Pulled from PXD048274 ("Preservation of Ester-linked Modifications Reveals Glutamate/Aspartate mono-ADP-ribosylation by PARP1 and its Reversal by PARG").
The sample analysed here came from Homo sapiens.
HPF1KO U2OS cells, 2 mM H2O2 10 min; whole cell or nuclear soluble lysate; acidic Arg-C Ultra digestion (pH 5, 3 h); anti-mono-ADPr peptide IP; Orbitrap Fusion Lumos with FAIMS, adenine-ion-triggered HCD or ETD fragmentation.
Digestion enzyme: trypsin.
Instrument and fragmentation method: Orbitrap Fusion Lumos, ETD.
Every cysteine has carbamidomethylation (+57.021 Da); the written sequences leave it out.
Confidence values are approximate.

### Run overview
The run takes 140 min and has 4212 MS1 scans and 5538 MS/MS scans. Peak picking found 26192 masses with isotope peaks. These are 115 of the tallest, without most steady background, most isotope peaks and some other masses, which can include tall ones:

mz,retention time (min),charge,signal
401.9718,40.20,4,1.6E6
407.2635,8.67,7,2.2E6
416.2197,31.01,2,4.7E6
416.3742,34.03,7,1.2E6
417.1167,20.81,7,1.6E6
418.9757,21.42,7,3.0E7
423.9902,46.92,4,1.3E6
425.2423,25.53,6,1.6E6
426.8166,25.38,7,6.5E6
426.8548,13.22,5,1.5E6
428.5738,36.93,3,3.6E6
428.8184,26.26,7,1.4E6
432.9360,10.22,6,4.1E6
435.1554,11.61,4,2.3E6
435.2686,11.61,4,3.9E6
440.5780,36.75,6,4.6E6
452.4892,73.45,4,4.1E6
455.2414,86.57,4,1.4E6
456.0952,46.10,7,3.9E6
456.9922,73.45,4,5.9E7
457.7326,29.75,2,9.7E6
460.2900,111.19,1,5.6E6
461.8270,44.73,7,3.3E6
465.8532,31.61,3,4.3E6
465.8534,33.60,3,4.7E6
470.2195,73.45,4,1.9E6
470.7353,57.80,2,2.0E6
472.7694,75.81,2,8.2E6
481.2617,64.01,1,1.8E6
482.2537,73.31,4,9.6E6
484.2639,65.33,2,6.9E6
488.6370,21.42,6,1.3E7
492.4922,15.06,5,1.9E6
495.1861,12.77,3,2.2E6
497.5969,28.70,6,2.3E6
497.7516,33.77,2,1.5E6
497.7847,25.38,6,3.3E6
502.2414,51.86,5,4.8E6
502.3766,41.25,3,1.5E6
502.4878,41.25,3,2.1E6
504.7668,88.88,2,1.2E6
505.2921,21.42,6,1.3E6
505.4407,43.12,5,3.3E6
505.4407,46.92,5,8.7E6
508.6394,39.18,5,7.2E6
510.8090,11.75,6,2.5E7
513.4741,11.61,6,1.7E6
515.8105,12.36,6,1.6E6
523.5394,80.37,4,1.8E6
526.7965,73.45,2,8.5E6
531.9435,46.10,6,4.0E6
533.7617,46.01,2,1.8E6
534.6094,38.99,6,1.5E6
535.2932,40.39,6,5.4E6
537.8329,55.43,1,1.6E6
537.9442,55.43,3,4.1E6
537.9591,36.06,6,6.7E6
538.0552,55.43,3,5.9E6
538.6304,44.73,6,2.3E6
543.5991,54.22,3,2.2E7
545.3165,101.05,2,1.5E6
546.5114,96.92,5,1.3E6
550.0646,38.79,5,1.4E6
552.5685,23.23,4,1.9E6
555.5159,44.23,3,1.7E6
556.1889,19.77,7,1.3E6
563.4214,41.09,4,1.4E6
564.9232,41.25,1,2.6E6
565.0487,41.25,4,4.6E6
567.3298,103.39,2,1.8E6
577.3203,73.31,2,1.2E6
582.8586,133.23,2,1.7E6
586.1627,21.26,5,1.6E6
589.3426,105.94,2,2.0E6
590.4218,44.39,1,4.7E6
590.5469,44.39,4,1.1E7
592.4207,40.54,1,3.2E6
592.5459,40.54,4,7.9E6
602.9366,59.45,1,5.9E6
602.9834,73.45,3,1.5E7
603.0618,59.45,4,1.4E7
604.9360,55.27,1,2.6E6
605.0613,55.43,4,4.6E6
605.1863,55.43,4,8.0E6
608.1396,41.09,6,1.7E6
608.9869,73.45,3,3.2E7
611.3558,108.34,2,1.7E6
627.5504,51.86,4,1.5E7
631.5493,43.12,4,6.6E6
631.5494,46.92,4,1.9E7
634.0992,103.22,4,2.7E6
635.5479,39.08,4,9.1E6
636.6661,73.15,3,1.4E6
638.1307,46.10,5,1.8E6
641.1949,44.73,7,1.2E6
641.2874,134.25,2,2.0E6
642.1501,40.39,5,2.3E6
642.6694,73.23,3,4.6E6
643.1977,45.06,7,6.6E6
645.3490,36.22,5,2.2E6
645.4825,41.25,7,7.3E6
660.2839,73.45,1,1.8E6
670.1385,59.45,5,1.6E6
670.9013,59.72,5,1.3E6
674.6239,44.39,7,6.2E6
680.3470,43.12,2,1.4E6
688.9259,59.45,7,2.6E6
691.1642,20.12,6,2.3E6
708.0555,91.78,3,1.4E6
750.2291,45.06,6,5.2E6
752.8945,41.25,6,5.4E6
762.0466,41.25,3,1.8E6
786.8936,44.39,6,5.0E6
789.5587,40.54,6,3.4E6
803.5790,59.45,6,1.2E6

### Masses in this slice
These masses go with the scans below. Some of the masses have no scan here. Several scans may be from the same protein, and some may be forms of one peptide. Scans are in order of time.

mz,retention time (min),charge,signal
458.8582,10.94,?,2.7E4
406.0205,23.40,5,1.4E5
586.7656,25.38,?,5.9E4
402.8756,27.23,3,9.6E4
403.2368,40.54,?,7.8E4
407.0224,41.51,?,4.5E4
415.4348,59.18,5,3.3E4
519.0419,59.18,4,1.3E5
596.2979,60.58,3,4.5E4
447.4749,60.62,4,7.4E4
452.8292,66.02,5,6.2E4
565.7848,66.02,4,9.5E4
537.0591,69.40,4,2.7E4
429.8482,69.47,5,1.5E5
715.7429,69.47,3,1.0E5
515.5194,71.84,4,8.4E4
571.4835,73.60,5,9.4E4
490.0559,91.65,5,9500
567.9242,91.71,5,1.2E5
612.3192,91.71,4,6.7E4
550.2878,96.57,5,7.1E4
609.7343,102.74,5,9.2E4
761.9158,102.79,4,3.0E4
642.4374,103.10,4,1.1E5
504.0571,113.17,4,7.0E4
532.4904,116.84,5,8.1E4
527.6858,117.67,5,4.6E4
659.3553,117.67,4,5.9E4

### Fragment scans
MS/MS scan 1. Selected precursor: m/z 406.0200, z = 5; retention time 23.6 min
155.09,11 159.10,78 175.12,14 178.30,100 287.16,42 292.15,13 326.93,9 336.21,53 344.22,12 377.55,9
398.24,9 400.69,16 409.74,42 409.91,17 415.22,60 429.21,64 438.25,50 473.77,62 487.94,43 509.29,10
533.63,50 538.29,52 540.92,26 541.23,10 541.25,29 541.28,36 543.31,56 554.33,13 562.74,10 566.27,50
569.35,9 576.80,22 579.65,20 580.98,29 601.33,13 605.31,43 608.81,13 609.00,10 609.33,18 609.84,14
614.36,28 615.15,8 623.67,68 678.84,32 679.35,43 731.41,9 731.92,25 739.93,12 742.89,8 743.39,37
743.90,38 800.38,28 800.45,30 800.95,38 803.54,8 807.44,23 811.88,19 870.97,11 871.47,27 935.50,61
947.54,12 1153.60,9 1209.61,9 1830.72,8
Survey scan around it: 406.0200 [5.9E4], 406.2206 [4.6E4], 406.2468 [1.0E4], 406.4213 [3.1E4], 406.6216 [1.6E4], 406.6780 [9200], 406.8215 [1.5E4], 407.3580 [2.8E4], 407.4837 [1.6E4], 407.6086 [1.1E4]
Best hit: HHHHHPLPAAGFKKQQR
Confidence: 99%
Interpreted peaks:
m/z 155.09: c1
m/z 159.10: z1
m/z 175.12: y1
m/z 287.16: z2
m/z 292.15: c2
m/z 336.21: z5++
m/z 400.69: c6++
m/z 409.74: z6++
m/z 409.91: z11+++
m/z 415.22: z3
m/z 429.21: c3
m/z 438.25: z7++
m/z 473.77: z8++
m/z 487.94: z13+++
m/z 509.29: z9++
m/z 533.63: z14+++
m/z 538.29: c14+++
m/z 541.28: c9++
m/z 543.31: z4
m/z 566.27: c4
m/z 576.80: c10++
m/z 580.98: c15+++
m/z 605.31: c11++
m/z 614.36: z11++
m/z 623.67: c16+++
m/z 678.84: c12++
m/z 679.35: c12++ iso1
m/z 731.41: z13++
m/z 742.89: c13++
m/z 800.38: c6
m/z 870.97: c15++
m/z 947.54: z8+H
m/z 1209.61: c11

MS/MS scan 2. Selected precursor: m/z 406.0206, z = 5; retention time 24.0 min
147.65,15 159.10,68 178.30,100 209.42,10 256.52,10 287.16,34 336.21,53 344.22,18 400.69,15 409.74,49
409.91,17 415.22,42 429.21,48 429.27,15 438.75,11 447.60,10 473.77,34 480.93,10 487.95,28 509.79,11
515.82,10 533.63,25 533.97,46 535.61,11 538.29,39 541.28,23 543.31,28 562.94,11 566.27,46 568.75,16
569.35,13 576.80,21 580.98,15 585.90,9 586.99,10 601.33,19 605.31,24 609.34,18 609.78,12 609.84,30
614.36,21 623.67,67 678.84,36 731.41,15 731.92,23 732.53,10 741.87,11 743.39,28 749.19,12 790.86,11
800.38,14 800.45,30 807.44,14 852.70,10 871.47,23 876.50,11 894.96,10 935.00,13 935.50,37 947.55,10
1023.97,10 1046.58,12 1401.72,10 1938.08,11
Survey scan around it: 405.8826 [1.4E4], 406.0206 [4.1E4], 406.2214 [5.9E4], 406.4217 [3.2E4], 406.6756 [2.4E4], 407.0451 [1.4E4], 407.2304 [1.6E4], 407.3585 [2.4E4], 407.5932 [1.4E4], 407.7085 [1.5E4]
The same precursor as scan 1 and at about the same time. Recurring here: that scan's z5++, z6++, z8++, z11++, z11+++, z13++, z13+++ and z14+++.
Best hit: HHHHHPLPAAGFKKQQR
Confidence: 99%
Interpreted peaks:
m/z 159.10: z1
m/z 287.16: z2
m/z 336.21: z5++
m/z 400.69: c6++
m/z 409.74: z6++
m/z 409.91: z11+++
m/z 415.22: z3
m/z 429.21: c3
m/z 473.77: z8++
m/z 487.95: z13+++
m/z 533.63: z14+++
m/z 533.97: z14+++ iso1
m/z 538.29: c14+++
m/z 541.28: c9++
m/z 543.31: z4
m/z 566.27: c4
m/z 576.80: c10++
m/z 580.98: c15+++
m/z 605.31: c11++
m/z 614.36: z11++
m/z 623.67: c16+++
m/z 678.84: c12++
m/z 731.41: z13++
m/z 731.92: z13++ iso1
m/z 800.38: c6
m/z 876.50: z7+H
m/z 935.00: c16++
m/z 947.55: z8+H

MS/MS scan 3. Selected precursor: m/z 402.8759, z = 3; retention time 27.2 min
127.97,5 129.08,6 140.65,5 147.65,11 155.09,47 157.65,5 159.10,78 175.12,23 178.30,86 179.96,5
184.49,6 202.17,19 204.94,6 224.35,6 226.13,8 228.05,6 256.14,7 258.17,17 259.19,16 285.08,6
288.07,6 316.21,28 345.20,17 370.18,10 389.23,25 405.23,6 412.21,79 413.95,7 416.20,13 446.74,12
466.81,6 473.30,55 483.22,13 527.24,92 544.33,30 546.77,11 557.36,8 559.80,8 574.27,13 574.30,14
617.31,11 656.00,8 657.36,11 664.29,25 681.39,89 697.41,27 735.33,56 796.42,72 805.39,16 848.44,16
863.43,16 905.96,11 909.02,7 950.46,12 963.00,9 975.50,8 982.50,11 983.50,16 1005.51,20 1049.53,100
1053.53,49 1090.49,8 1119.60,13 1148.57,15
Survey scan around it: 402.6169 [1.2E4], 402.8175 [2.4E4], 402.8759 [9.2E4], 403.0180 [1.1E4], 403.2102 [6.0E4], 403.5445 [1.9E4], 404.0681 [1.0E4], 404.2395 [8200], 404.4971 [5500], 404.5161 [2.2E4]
Best hit: HAWDHAKSVR
Confidence: 99%
Interpreted peaks:
m/z 155.09: c1
m/z 159.10: z1
m/z 175.12: y1
m/z 226.13: c2
m/z 258.17: z2
m/z 345.20: z3
m/z 412.21: c3
m/z 473.30: z4
m/z 527.24: c4
m/z 544.33: z5
m/z 664.29: c5
m/z 681.39: z6
m/z 697.41: y6
m/z 735.33: c6
m/z 796.42: z7
m/z 863.43: c7
m/z 950.46: c8
m/z 982.50: z8
m/z 983.50: z8+H
m/z 1049.53: c9
m/z 1053.53: z9

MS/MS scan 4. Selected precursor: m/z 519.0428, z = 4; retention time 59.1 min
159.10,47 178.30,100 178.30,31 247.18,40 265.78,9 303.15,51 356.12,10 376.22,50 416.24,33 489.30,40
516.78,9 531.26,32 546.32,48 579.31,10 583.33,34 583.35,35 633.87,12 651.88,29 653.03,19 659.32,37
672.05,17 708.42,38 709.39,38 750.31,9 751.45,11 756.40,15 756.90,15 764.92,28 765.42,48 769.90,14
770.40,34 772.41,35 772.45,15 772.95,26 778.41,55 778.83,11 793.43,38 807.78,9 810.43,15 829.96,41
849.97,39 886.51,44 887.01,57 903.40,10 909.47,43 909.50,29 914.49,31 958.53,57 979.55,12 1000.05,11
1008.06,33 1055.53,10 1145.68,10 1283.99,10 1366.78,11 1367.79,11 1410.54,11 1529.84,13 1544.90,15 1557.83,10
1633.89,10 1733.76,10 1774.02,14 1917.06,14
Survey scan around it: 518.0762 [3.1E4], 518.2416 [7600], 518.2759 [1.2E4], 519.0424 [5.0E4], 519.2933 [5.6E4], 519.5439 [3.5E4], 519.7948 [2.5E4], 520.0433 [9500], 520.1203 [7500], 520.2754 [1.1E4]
Best hit: TKELGYTVKKHLQDLSGR
Confidence: 99%
Interpreted peaks:
m/z 159.10: z1
m/z 247.18: c2
m/z 303.15: z3
m/z 376.22: c3
m/z 416.24: z4
m/z 489.30: c4
m/z 531.26: z5
m/z 546.32: c5
m/z 583.33: z10++
m/z 583.35: c10++
m/z 651.88: c11++
m/z 659.32: z6
m/z 708.42: c12++
m/z 709.39: c6
m/z 764.92: z13++
m/z 765.42: z13++ iso1
m/z 772.41: z7
m/z 772.45: c13++
m/z 772.95: c13++ iso1
m/z 793.43: z14++
m/z 810.43: c7
m/z 829.96: c14++
m/z 849.97: z15++
m/z 886.51: c15++
m/z 887.01: c15++ iso1
m/z 909.47: z8
m/z 909.50: c8
m/z 914.49: z16++
m/z 958.53: c17++
m/z 1366.78: z12+H
m/z 1367.79: z12+H iso1
m/z 1529.84: z13+H

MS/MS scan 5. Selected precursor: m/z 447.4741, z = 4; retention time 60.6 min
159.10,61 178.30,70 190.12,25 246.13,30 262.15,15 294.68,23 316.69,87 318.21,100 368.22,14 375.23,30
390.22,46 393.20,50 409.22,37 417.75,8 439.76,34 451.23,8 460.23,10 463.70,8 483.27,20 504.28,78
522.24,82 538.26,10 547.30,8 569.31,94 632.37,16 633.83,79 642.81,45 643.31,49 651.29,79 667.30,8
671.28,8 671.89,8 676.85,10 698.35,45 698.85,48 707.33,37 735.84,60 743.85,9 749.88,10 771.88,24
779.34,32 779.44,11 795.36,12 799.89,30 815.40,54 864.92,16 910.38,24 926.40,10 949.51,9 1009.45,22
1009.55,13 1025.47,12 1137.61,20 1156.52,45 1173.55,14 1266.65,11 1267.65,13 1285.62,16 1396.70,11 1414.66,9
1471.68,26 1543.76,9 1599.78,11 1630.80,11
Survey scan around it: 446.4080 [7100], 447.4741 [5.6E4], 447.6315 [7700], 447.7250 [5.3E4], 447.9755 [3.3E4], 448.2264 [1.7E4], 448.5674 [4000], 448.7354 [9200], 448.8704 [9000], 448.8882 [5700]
Best hit: TAKGEKFVMQEEFSR
Confidence: 99%
Interpreted peaks:
m/z 159.10: z1
m/z 190.12: c2
m/z 246.13: z2
m/z 262.15: y2
m/z 316.69: c6++
m/z 318.21: c3
m/z 375.23: c4
m/z 390.22: c7++
m/z 393.20: z3
m/z 409.22: y3
m/z 439.76: c8++
m/z 504.28: c5
m/z 522.24: z4
m/z 538.26: y4
m/z 569.31: c10++
m/z 632.37: c6
m/z 633.83: c11++
m/z 642.81: z10++
m/z 643.31: z10++ iso1
m/z 651.29: z5
m/z 667.30: y5
m/z 698.35: c12++
m/z 698.85: c12++ iso1
m/z 707.33: z11++
m/z 735.84: z12++
m/z 771.88: c13++
m/z 779.34: z6
m/z 779.44: c7
m/z 795.36: y6
m/z 799.89: z13++
m/z 815.40: c14++
m/z 910.38: z7
m/z 926.40: y7
m/z 1009.45: z8
m/z 1009.55: c9
m/z 1025.47: y8
m/z 1137.61: c10
m/z 1156.52: z9
m/z 1266.65: c11
m/z 1267.65: c11 iso1
m/z 1285.62: z10+H
m/z 1414.66: z11+H
m/z 1471.68: z12+H
m/z 1599.78: z13+H

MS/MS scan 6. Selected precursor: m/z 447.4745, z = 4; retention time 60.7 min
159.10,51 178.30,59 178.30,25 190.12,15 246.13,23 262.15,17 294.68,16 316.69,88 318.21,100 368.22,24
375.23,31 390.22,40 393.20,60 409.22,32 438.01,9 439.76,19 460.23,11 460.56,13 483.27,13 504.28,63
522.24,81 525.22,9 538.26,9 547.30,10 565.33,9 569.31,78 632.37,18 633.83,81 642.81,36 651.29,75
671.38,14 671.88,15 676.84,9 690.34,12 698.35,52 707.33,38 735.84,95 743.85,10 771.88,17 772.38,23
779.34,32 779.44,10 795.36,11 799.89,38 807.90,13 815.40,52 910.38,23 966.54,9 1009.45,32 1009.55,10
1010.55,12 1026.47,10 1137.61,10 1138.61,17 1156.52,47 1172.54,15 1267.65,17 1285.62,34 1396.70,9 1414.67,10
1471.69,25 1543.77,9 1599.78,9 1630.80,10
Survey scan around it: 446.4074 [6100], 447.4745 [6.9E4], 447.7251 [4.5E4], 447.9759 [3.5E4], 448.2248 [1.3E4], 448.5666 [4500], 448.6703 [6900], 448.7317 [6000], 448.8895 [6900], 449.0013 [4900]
The same precursor as scan 5 and at about the same time. The peaks in common include scan 5's z6, z7, z8, z9, z10++, z11++, z12++ and z13++.
Best hit: TAKGEKFVMQEEFSR
Confidence: 99%
Interpreted peaks:
m/z 159.10: z1
m/z 190.12: c2
m/z 246.13: z2
m/z 262.15: y2
m/z 316.69: c6++
m/z 318.21: c3
m/z 375.23: c4
m/z 390.22: c7++
m/z 393.20: z3
m/z 409.22: y3
m/z 439.76: c8++
m/z 504.28: c5
m/z 522.24: z4
m/z 538.26: y4
m/z 569.31: c10++
m/z 632.37: c6
m/z 633.83: c11++
m/z 642.81: z10++
m/z 651.29: z5
m/z 698.35: c12++
m/z 707.33: z11++
m/z 735.84: z12++
m/z 771.88: c13++
m/z 772.38: c13++ iso1
m/z 779.34: z6
m/z 779.44: c7
m/z 795.36: y6
m/z 799.89: z13++
m/z 815.40: c14++
m/z 910.38: z7
m/z 1009.45: z8
m/z 1009.55: c9
m/z 1010.55: c9 iso1
m/z 1137.61: c10
m/z 1156.52: z9
m/z 1172.54: y9
m/z 1285.62: z10+H
m/z 1414.67: z11+H
m/z 1471.69: z12+H
m/z 1599.78: z13+H

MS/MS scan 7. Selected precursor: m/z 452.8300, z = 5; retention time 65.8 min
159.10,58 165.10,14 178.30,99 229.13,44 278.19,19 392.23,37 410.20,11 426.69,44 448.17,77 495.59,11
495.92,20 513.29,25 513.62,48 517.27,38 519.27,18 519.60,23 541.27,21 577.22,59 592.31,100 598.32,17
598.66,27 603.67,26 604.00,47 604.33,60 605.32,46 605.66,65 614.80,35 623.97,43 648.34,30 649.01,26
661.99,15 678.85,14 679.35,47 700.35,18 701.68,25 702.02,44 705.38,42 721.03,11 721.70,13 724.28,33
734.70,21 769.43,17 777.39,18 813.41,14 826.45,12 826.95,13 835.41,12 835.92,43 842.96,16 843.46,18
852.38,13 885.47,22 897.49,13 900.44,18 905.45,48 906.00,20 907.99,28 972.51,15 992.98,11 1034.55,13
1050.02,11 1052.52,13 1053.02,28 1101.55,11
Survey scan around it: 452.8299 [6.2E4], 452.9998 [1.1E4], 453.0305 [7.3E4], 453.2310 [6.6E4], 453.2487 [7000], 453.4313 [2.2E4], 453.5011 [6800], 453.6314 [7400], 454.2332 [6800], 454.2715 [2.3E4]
Best hit: FLNAENAQKFKTKFEECR
Confidence: 99%
Interpreted peaks:
m/z 159.10: z1
m/z 165.10: c1
m/z 278.19: c2
m/z 392.23: c3
m/z 410.20: z9+++
m/z 426.69: z6++
m/z 448.17: z3
m/z 495.59: z11+++
m/z 513.29: c13+++
m/z 517.27: c9++
m/z 519.27: z12+++
m/z 519.60: z12+++ iso1
m/z 541.27: z8++
m/z 577.22: z4
m/z 592.31: c5
m/z 605.32: c15+++
m/z 605.66: c15+++ iso1
m/z 614.80: z9++
m/z 623.97: z15+++
m/z 648.34: c16+++
m/z 661.99: z16+++
m/z 678.85: z10++
m/z 701.68: c17+++
m/z 702.02: c17+++ iso1
m/z 705.38: c12++
m/z 724.28: z5
m/z 769.43: c13++
m/z 777.39: c7
m/z 835.41: z13++
m/z 842.96: c14++
m/z 843.46: c14++ iso1
m/z 852.38: z6
m/z 905.45: c8

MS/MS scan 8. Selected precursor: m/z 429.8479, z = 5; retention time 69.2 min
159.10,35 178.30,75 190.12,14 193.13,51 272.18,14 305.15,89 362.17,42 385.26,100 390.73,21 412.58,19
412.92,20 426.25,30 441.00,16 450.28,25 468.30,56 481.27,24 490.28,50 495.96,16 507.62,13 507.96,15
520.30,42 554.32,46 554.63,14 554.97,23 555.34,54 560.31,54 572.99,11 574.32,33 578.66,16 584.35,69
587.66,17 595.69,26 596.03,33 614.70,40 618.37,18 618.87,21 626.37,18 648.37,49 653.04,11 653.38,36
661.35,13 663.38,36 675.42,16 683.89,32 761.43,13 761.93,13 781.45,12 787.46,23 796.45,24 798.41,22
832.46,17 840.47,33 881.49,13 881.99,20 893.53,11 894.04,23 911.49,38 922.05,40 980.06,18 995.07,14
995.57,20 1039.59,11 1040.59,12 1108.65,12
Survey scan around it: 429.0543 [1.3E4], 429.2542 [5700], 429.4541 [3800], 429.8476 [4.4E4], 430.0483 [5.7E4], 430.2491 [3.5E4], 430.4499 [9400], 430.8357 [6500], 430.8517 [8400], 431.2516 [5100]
Best hit: TADGIVSHLKKQAGPASVPLR
Confidence: 99%
Interpreted peaks:
m/z 159.10: z1
m/z 190.12: c2
m/z 272.18: z2
m/z 305.15: c3
m/z 362.17: c4
m/z 385.26: y3
m/z 390.73: z8++
m/z 412.58: z12+++
m/z 412.92: z12+++ iso1
m/z 426.25: z9++
m/z 450.28: z13+++
m/z 468.30: z4
m/z 490.28: z10++
m/z 495.96: z14+++
m/z 507.62: c15+++
m/z 507.96: c15+++ iso1
m/z 520.30: c10++
m/z 554.32: z11++
m/z 555.34: z5
m/z 560.31: c17+++
m/z 574.32: c6
m/z 584.35: c11++
m/z 595.69: z17+++
m/z 596.03: z17+++ iso1
m/z 614.70: z18+++
m/z 618.37: z12++
m/z 618.87: z12++ iso1
m/z 626.37: z6
m/z 648.37: c12++
m/z 653.04: z19+++
m/z 661.35: c7
m/z 663.38: c20+++
m/z 683.89: c13++
m/z 781.45: z8+H
m/z 796.45: c16++
m/z 798.41: c8
m/z 911.49: c9
m/z 1039.59: c10
m/z 1040.59: c10 iso1
m/z 1108.65: z11+H

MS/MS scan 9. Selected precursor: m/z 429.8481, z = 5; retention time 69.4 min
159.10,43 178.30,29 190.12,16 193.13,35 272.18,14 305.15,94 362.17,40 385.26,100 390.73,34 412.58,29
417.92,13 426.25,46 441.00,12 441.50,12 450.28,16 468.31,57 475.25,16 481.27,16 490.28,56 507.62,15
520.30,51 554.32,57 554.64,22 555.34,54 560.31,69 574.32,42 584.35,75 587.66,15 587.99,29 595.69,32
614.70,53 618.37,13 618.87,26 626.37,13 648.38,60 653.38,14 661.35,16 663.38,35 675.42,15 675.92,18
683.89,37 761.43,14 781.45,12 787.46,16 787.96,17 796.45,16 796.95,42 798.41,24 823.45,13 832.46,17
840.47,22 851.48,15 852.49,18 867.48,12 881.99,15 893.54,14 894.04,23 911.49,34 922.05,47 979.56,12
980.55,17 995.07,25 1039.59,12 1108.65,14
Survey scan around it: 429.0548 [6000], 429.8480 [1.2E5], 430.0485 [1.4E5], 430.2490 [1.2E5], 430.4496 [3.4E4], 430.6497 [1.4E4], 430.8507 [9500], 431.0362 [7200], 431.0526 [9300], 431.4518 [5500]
Same precursor as scan 8 and at about the same time. Recurring here: scan 8's z9++, z10++, z11++, z12++, z12+++, z13+++, z17+++ and z18+++.
Best hit: TADGIVSHLKKQAGPASVPLR
Confidence: 99%
Interpreted peaks:
m/z 159.10: z1
m/z 190.12: c2
m/z 272.18: z2
m/z 305.15: c3
m/z 362.17: c4
m/z 385.26: y3
m/z 390.73: z8++
m/z 412.58: z12+++
m/z 426.25: z9++
m/z 450.28: z13+++
m/z 468.31: z4
m/z 475.25: c5
m/z 490.28: z10++
m/z 507.62: c15+++
m/z 520.30: c10++
m/z 554.32: z11++
m/z 555.34: z5
m/z 560.31: c17+++
m/z 574.32: c6
m/z 584.35: c11++
m/z 595.69: z17+++
m/z 614.70: z18+++
m/z 618.37: z12++
m/z 626.37: z6
m/z 648.38: c12++
m/z 661.35: c7
m/z 663.38: c20+++
m/z 683.89: c13++
m/z 781.45: z8+H
m/z 796.45: c16++
m/z 798.41: c8
m/z 851.48: z9
m/z 852.49: z9+H
m/z 911.49: c9
m/z 980.55: z10+H
m/z 1039.59: c10
m/z 1108.65: z11+H

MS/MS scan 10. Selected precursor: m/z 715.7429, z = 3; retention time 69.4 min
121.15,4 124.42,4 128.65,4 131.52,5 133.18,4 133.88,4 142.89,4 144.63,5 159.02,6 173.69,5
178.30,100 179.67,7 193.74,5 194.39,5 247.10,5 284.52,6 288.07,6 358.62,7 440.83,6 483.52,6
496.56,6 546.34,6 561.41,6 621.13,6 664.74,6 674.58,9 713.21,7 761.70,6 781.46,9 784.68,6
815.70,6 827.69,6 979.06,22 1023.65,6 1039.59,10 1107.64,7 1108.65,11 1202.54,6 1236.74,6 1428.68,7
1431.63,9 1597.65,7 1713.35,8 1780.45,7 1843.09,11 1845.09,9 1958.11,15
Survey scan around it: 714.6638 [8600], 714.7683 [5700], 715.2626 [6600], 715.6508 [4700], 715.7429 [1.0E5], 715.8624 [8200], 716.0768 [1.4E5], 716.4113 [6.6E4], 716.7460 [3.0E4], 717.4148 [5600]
Best hit: TADGIVSHLKKQAGPASVPLR
Confidence: 60%
Interpreted peaks:
m/z 781.46: z8+H
m/z 979.06: z19++
m/z 1039.59: c10
m/z 1107.64: z11
m/z 1108.65: z11+H
m/z 1236.74: z12+H
m/z 1843.09: z18+H
m/z 1958.11: z19+H

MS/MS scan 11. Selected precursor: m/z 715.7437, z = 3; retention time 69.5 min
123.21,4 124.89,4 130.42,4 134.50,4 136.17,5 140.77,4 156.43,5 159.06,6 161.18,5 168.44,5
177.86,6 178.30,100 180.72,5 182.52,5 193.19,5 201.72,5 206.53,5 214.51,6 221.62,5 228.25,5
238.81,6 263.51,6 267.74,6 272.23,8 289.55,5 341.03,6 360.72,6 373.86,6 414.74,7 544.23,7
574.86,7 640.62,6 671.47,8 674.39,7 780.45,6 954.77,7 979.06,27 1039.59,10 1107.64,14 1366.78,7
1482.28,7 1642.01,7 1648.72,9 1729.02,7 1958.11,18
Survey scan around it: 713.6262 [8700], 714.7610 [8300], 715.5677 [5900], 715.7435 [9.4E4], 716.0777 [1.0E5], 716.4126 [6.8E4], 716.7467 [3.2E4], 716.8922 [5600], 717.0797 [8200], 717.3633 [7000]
Best hit: TADGIVSHLKKQAGPASVPLR
Confidence: 60%
Interpreted peaks:
m/z 780.45: z8
m/z 979.06: z19++
m/z 1039.59: c10
m/z 1107.64: z11
m/z 1366.78: c13
m/z 1958.11: z19+H

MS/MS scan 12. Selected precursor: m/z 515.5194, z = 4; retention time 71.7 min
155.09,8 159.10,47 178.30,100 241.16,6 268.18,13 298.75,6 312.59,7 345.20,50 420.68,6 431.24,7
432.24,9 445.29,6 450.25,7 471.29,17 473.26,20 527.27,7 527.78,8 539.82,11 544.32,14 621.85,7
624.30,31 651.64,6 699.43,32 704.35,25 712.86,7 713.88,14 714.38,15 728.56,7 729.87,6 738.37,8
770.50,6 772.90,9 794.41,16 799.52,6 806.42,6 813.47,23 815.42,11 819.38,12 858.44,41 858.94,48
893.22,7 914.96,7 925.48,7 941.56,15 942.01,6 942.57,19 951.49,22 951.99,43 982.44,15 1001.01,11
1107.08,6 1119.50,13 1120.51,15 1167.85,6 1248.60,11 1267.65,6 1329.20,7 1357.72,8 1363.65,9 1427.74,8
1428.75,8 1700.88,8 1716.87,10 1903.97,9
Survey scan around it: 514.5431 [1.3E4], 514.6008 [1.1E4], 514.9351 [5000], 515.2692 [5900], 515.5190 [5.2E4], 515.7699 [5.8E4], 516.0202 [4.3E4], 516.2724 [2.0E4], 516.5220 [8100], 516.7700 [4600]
Best hit: HLYICDYHKNLIQSVR
Confidence: 99%
Interpreted peaks:
m/z 155.09: c1
m/z 159.10: z1
m/z 268.18: c2
m/z 345.20: z3
m/z 431.24: c3
m/z 471.29: z8++
m/z 473.26: z4
m/z 539.82: z9++
m/z 544.32: c4
m/z 624.30: c9++
m/z 699.43: z6
m/z 704.35: c5
m/z 794.41: c12++
m/z 813.47: z7
m/z 815.42: z13++
m/z 819.38: c6
m/z 858.44: c13++
m/z 858.94: c13++ iso1
m/z 941.56: z8
m/z 942.57: z8+H
m/z 951.49: c15++
m/z 951.99: c15++ iso1
m/z 982.44: c7
m/z 1119.50: c8
m/z 1120.51: c8 iso1
m/z 1357.72: z11+H

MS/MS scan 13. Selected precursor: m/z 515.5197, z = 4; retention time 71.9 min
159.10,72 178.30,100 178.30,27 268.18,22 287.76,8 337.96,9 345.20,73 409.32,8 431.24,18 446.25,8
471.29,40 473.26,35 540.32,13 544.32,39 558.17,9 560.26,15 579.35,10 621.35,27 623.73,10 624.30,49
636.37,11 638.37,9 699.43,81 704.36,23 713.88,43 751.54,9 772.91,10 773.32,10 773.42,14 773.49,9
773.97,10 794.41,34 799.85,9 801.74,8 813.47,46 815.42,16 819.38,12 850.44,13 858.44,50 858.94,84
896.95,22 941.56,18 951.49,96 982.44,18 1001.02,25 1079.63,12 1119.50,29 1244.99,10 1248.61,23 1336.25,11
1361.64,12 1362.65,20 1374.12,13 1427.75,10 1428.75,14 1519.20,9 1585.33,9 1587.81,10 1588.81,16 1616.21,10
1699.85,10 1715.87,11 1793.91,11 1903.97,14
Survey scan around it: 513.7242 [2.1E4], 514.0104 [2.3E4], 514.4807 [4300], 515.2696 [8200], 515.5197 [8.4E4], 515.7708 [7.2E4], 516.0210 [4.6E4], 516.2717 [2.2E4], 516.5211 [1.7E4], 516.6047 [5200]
Same precursor as scan 12 and at about the same time. The peaks in common include that scan's z1, z3, z4, z6, z7, z8, z8++ and z13++.
Best hit: HLYICDYHKNLIQSVR
Confidence: 99%
Interpreted peaks:
m/z 159.10: z1
m/z 268.18: c2
m/z 345.20: z3
m/z 431.24: c3
m/z 471.29: z8++
m/z 473.26: z4
m/z 544.32: c4
m/z 560.26: c8++
m/z 621.35: z10++
m/z 624.30: c9++
m/z 699.43: z6
m/z 704.36: c5
m/z 794.41: c12++
m/z 813.47: z7
m/z 815.42: z13++
m/z 819.38: c6
m/z 858.44: c13++
m/z 858.94: c13++ iso1
m/z 896.95: z14++
m/z 941.56: z8
m/z 951.49: c15++
m/z 982.44: c7
m/z 1079.63: z9+H
m/z 1119.50: c8
m/z 1361.64: c10
m/z 1587.81: c12
m/z 1588.81: c12 iso1
m/z 1715.87: c13

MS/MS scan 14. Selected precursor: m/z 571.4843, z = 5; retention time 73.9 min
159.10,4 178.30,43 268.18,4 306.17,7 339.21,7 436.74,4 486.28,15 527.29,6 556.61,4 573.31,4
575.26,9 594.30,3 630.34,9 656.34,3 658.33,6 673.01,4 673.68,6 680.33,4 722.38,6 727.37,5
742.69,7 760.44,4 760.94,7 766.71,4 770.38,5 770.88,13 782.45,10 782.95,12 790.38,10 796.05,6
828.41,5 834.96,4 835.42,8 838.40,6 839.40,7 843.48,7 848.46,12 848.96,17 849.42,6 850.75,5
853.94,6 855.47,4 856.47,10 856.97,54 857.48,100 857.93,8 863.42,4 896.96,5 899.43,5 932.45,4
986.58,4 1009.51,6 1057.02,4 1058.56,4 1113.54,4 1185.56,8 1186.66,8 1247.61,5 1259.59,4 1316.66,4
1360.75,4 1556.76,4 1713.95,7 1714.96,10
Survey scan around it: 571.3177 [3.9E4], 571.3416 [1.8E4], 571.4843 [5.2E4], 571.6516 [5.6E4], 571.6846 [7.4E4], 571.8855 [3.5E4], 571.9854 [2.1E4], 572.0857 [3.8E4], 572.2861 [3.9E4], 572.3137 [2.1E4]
Best hit: HIAFSGNKWEQKVYSSHTGYPGGFR
Confidence: 99%
Interpreted peaks:
m/z 159.10: z1
m/z 268.18: c2
m/z 306.17: z2
m/z 339.21: c3
m/z 436.74: c8++
m/z 486.28: c4
m/z 556.61: z15+++
m/z 573.31: c5
m/z 575.26: z11++
m/z 594.30: c10++
m/z 630.34: c6
m/z 658.33: c11++
m/z 673.01: c17+++
m/z 680.33: z6
m/z 722.38: c12++
m/z 770.38: z14++
m/z 790.38: z21+++
m/z 838.40: z8
m/z 839.40: z22+++
m/z 896.96: c15++
m/z 1058.56: c9

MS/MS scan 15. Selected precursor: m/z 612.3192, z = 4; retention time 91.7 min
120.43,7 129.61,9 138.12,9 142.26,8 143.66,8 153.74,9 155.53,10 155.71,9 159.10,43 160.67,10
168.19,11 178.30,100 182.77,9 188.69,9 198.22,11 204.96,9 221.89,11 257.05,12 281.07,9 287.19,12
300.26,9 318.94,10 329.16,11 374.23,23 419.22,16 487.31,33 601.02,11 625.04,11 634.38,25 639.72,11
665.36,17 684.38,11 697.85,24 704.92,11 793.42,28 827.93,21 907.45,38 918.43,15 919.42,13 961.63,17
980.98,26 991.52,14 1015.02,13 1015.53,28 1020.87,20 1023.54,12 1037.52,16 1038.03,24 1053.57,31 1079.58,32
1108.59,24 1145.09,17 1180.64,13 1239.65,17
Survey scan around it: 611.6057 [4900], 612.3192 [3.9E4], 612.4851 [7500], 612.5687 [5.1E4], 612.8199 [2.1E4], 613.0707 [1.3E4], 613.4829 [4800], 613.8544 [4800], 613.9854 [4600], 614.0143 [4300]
Best hit: TDGKVFQFLNAKCESAFLSKR
Confidence: 90%
Interpreted peaks:
m/z 159.10: z1
m/z 374.23: z3
m/z 419.22: c4
m/z 487.31: z4
m/z 634.38: z5
m/z 665.36: c6
m/z 697.85: z12++
m/z 793.42: c7
m/z 827.93: z14++
m/z 907.45: c16++
m/z 980.98: c17++
m/z 1015.02: z17++
m/z 1015.53: z17++ iso1
m/z 1037.52: c18++
m/z 1038.03: c18++ iso1
m/z 1053.57: c9
m/z 1145.09: c20++

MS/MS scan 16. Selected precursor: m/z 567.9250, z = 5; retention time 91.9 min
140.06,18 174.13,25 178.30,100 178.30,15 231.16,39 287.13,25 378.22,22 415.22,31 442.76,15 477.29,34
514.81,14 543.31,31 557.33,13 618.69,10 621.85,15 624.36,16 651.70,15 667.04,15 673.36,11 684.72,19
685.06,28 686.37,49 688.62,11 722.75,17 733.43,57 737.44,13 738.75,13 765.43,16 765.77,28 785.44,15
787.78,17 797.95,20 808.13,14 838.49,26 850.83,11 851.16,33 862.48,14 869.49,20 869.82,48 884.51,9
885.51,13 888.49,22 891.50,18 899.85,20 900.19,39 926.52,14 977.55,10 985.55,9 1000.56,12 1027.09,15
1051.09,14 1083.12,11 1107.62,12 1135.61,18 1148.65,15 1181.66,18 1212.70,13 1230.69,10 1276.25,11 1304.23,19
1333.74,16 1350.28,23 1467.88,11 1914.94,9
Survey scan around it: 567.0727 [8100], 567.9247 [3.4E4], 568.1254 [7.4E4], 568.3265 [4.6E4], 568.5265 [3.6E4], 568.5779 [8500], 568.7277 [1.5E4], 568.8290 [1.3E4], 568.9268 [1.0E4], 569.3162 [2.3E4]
Best hit: no peptide assigned

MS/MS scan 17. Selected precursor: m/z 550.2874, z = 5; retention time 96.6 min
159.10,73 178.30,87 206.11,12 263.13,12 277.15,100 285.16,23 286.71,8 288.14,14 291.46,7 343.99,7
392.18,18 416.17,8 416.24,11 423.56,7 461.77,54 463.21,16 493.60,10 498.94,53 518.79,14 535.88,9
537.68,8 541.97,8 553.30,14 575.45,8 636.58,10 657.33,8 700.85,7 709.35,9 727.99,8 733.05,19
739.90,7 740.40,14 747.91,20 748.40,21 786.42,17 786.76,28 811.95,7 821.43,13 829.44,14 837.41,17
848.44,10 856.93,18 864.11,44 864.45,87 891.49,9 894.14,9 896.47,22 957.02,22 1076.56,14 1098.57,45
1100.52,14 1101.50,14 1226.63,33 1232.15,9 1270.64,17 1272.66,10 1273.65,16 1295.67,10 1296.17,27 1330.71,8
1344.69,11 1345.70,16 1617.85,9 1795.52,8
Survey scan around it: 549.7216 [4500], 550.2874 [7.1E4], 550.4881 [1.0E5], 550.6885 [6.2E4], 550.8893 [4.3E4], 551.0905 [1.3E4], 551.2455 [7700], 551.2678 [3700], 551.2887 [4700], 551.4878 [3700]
Best hit: STGEAFVQFASKEIAENALGKHKER
Confidence: 99%
Interpreted peaks:
m/z 159.10: z1
m/z 206.11: c2
m/z 263.13: c3
m/z 277.15: z4++
m/z 288.14: z2
m/z 392.18: c4
m/z 416.24: z3
m/z 461.77: z8++
m/z 463.21: c5
m/z 493.60: z13+++
m/z 518.79: z9++
m/z 553.30: z4
m/z 709.35: c7
m/z 739.90: z13++
m/z 786.42: z21+++
m/z 786.76: z21+++ iso1
m/z 829.44: z22+++
m/z 837.41: c8
m/z 848.44: z23+++
m/z 856.93: c16++
m/z 864.11: c24+++
m/z 864.45: c24+++ iso1
m/z 1098.57: c21++
m/z 1270.64: c12
m/z 1295.67: c24++
m/z 1296.17: c24++ iso1

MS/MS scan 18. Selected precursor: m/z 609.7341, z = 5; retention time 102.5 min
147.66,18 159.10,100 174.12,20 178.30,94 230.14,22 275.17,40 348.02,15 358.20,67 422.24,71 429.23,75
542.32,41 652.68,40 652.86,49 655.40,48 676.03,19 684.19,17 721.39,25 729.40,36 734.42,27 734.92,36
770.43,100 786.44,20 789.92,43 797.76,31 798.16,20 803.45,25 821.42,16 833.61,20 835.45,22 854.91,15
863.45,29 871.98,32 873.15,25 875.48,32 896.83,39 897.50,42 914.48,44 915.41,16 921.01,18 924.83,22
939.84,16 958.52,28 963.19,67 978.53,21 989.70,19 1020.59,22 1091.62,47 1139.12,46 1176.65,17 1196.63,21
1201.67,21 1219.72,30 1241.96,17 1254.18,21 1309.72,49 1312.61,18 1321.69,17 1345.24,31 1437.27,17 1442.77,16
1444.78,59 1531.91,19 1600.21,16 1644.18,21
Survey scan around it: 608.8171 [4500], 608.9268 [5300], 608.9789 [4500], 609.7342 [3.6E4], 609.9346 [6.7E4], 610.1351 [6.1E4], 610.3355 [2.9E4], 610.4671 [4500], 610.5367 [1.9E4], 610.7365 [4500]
Best hit: GVTFLFPIQAKTFHHVYSGKDLIAQAR
Confidence: 99%
Interpreted peaks:
m/z 159.10: z1
m/z 174.12: c2
m/z 230.14: z2
m/z 275.17: c3
m/z 358.20: z3
m/z 422.24: c4
m/z 429.23: z4
m/z 542.32: z5
m/z 652.86: z12++
m/z 655.40: z6
m/z 676.03: z18+++
m/z 721.39: z13++
m/z 734.42: c13++
m/z 734.92: c13++ iso1
m/z 770.43: z7
m/z 786.44: y7
m/z 789.92: z14++
m/z 797.76: c21+++
m/z 835.45: c22+++
m/z 863.45: z15++
m/z 873.15: c23+++
m/z 875.48: z23+++
m/z 896.83: c24+++
m/z 921.01: c16++
m/z 963.19: c26+++
m/z 1020.59: c9
m/z 1091.62: c10
m/z 1219.72: c11
m/z 1442.77: z13+H

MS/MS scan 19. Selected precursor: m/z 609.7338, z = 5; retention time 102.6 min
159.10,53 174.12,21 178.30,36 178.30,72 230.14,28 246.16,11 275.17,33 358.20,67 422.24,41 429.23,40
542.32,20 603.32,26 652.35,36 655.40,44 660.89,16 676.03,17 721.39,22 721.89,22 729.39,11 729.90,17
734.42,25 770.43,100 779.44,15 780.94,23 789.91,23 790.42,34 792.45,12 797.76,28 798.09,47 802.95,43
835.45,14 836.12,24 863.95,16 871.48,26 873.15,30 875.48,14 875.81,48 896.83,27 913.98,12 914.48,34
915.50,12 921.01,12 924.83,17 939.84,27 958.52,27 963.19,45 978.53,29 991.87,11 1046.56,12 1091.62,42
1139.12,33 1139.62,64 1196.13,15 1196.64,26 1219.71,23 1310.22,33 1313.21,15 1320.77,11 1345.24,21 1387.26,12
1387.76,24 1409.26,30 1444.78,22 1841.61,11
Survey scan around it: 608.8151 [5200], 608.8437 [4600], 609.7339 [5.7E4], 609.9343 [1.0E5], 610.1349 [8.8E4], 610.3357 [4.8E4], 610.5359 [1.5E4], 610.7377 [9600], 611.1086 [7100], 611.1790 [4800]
The same precursor as scan 18 and at about the same time. The peaks in common include that scan's z4, z5, z6, z7, z13++, z14++, z18+++ and z23+++.
Best hit: GVTFLFPIQAKTFHHVYSGKDLIAQAR
Confidence: 99%
Interpreted peaks:
m/z 159.10: z1
m/z 174.12: c2
m/z 230.14: z2
m/z 246.16: y2
m/z 275.17: c3
m/z 358.20: z3
m/z 422.24: c4
m/z 429.23: z4
m/z 542.32: z5
m/z 603.32: z11++
m/z 652.35: z17+++
m/z 655.40: z6
m/z 660.89: c12++
m/z 676.03: z18+++
m/z 721.39: z13++
m/z 721.89: z13++ iso1
m/z 734.42: c13++
m/z 770.43: z7
m/z 779.44: c7
m/z 789.91: z14++
m/z 790.42: z14++ iso1
m/z 797.76: c21+++
m/z 798.09: c21+++ iso1
m/z 802.95: c14++
m/z 835.45: c22+++
m/z 871.48: c15++
m/z 873.15: c23+++
m/z 875.48: z23+++
m/z 896.83: c24+++
m/z 913.98: z16++
m/z 921.01: c16++
m/z 963.19: c26+++
m/z 1091.62: c10
m/z 1196.13: c21++
m/z 1196.64: c21++ iso1
m/z 1219.71: c11
m/z 1320.77: c12

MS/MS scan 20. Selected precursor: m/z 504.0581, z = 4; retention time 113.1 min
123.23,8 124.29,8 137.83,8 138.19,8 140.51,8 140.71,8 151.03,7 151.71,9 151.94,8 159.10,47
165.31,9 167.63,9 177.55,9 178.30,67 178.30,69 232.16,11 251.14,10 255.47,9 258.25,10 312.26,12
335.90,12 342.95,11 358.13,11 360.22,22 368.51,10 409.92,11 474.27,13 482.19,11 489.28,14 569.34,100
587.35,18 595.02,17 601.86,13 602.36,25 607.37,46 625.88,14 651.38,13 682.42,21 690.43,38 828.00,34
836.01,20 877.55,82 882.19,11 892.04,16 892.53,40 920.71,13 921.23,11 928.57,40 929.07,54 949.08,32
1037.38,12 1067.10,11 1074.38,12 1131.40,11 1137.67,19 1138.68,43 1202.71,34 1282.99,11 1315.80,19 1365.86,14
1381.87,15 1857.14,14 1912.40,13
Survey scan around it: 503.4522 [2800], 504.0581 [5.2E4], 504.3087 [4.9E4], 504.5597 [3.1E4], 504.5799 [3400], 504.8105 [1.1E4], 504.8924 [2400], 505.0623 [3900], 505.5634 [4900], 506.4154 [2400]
Best hit: TLQYKLLEPVLLLGKER
Confidence: 99%
Interpreted peaks:
m/z 159.10: z1
m/z 232.16: c2
m/z 360.22: c3
m/z 474.27: z4+H
m/z 489.28: y4
m/z 569.34: z10++
m/z 587.35: z5+H
m/z 595.02: z15+++
m/z 601.86: c10++
m/z 602.36: y5
m/z 625.88: z11++
m/z 651.38: c5
m/z 682.42: z12++
m/z 828.00: z14++
m/z 877.55: c7
m/z 892.04: z15++
m/z 928.57: c16++
m/z 929.07: c16++ iso1
m/z 1137.67: z10
m/z 1138.68: z10+H
m/z 1202.71: c10
m/z 1315.80: c11

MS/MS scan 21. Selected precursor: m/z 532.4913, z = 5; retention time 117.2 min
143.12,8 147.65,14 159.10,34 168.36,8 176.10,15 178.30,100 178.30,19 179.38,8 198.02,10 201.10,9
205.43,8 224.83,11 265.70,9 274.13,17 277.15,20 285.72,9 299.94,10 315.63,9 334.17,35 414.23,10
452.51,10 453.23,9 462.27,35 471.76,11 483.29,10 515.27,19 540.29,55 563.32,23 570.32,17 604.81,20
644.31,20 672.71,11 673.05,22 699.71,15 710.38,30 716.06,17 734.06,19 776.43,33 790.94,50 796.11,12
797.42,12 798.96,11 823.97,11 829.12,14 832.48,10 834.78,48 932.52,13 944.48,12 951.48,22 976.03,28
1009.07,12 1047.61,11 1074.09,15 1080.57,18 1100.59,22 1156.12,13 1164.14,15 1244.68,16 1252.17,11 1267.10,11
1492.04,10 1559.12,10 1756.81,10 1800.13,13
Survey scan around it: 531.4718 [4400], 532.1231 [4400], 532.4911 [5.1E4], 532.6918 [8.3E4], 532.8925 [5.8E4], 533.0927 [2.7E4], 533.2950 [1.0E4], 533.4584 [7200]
Best hit: TGTGKTFSFAIPLIEKLHGELQDR
Confidence: 99%
Interpreted peaks:
m/z 159.10: z1
m/z 176.10: c2
m/z 274.13: z2
m/z 277.15: c3
m/z 334.17: c4
m/z 462.27: c5
m/z 515.27: z4
m/z 540.29: z9++
m/z 563.32: c6
m/z 570.32: c16+++
m/z 604.81: z10++
m/z 644.31: z5
m/z 672.71: c19+++
m/z 673.05: c19+++ iso1
m/z 699.71: z18+++
m/z 710.38: c7
m/z 790.94: c15++
m/z 796.11: c22+++
m/z 797.42: c8
m/z 944.48: c9
m/z 951.48: z8
m/z 1080.57: z9+H

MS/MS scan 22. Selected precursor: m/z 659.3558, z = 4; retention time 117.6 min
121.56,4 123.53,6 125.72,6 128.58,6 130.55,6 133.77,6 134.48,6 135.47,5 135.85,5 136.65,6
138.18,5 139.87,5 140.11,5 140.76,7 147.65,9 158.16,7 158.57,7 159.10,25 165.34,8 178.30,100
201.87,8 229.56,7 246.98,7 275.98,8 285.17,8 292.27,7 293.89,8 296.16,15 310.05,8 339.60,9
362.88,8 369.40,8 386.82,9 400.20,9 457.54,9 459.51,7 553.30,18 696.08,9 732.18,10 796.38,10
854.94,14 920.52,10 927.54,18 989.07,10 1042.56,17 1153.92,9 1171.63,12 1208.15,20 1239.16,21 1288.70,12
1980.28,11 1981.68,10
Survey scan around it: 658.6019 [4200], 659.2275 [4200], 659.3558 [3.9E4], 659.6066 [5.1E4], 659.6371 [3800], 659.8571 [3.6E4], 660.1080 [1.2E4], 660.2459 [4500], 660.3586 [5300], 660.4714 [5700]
Best hit: GFGFILFKDAASVEKVLDQKEHR
Confidence: 90%
Interpreted peaks:
m/z 159.10: z1
m/z 296.16: z2
m/z 553.30: z4
m/z 796.38: z6
m/z 854.94: z15++
m/z 920.52: c17++
m/z 927.54: c8
m/z 1042.56: c9
m/z 1239.16: c22++

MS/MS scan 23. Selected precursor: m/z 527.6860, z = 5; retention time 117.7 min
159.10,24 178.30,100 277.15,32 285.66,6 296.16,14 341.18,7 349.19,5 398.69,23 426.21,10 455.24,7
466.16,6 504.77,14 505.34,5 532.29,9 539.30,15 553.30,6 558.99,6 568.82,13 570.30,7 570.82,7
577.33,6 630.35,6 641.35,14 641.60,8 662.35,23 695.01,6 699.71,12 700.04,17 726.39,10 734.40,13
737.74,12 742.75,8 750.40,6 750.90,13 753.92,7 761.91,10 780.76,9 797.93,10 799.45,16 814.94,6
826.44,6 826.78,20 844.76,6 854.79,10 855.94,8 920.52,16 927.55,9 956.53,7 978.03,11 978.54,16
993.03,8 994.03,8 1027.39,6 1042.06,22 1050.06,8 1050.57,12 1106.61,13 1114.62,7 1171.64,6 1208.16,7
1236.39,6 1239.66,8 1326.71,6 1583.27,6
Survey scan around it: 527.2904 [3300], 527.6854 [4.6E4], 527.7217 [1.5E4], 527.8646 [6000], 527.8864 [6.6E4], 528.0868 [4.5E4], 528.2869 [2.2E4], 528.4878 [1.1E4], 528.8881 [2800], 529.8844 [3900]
Same neutral mass as scan 22, in a different charge state and at about the same time. The peaks in common include that scan's c8, c17++, z1, z2 and z4.
Best hit: GFGFILFKDAASVEKVLDQKEHR
Confidence: 99%
Interpreted peaks:
m/z 159.10: z1
m/z 277.15: z4++
m/z 296.16: z2
m/z 341.18: z5++
m/z 398.69: z6++
m/z 426.21: c4
m/z 455.24: z7++
m/z 504.77: z8++
m/z 539.30: c5
m/z 553.30: z4
m/z 568.82: z9++
m/z 570.30: z15+++
m/z 699.71: z18+++
m/z 700.04: z18+++ iso1
m/z 726.39: z12++
m/z 737.74: c20+++
m/z 750.40: c14++
m/z 761.91: z13++
m/z 780.76: c21+++
m/z 799.45: c7
m/z 826.44: c22+++
m/z 920.52: c17++
m/z 927.55: c8
m/z 978.03: c18++
m/z 978.54: c18++ iso1
m/z 1042.06: c19++

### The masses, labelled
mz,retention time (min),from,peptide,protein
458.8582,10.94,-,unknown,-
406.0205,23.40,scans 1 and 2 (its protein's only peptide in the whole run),HHHHHPLPAAGFKKQQR,MEPCE (rests on one peptide)
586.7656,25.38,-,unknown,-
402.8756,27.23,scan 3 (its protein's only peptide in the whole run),HAWDHAKSVR,NOP16 (rests on one peptide)
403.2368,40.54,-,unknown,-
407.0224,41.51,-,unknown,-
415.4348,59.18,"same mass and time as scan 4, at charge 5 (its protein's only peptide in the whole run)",TKELGYTVKKHLQDLSGR,LRPAP1 (rests on one peptide)
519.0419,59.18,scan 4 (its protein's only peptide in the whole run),TKELGYTVKKHLQDLSGR,LRPAP1 (rests on one peptide)
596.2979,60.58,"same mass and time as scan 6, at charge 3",TAKGEKFVMQEEFSR,PDIA3
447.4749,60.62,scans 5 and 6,TAKGEKFVMQEEFSR,PDIA3
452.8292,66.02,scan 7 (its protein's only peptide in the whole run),FLNAENAQKFKTKFEECR,RANBP1 (rests on one peptide)
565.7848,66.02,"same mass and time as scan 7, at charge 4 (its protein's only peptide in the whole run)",FLNAENAQKFKTKFEECR,RANBP1 (rests on one peptide)
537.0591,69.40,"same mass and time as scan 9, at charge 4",TADGIVSHLKKQAGPASVPLR,PDIA3
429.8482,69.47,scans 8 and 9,TADGIVSHLKKQAGPASVPLR,PDIA3
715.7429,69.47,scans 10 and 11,TADGIVSHLKKQAGPASVPLR (uncertain),"PDIA3, if the peptide is right"
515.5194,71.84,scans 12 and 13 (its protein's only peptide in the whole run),HLYICDYHKNLIQSVR,SAP30 (rests on one peptide)
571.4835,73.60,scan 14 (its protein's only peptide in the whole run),HIAFSGNKWEQKVYSSHTGYPGGFR,MRPL13 (rests on one peptide)
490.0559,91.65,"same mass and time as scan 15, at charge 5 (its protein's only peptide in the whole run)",TDGKVFQFLNAKCESAFLSKR,RPL24 (rests on one peptide)
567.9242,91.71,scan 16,unknown,-
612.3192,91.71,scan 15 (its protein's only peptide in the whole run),TDGKVFQFLNAKCESAFLSKR,RPL24 (rests on one peptide)
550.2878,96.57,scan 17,STGEAFVQFASKEIAENALGKHKER,HNRNPH3
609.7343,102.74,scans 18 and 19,GVTFLFPIQAKTFHHVYSGKDLIAQAR,DDX21
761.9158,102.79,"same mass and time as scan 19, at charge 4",GVTFLFPIQAKTFHHVYSGKDLIAQAR,DDX21
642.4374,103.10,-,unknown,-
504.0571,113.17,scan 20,TLQYKLLEPVLLLGKER,RPS16
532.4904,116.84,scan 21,TGTGKTFSFAIPLIEKLHGELQDR,DDX21
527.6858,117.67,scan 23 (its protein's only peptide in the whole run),GFGFILFKDAASVEKVLDQKEHR,HNRNPAB (or a close relative) (rests on one peptide)
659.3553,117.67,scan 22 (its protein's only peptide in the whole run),GFGFILFKDAASVEKVLDQKEHR,HNRNPAB (or a close relative) (rests on one peptide)

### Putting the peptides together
- Scans 5, 6, 8 and 9: 2 peptides of Protein disulfide-isomerase A3 (PDIA3, P30101). These scans cover residues 120-140 and 330-344 of its 505 residues. Scans 10 and 11 may belong here too.
- Scans 18, 19 and 21: 2 peptides of Nucleolar RNA helicase 2 (DDX21, Q9NR30). These scans cover residues 205-255 of its 783 residues.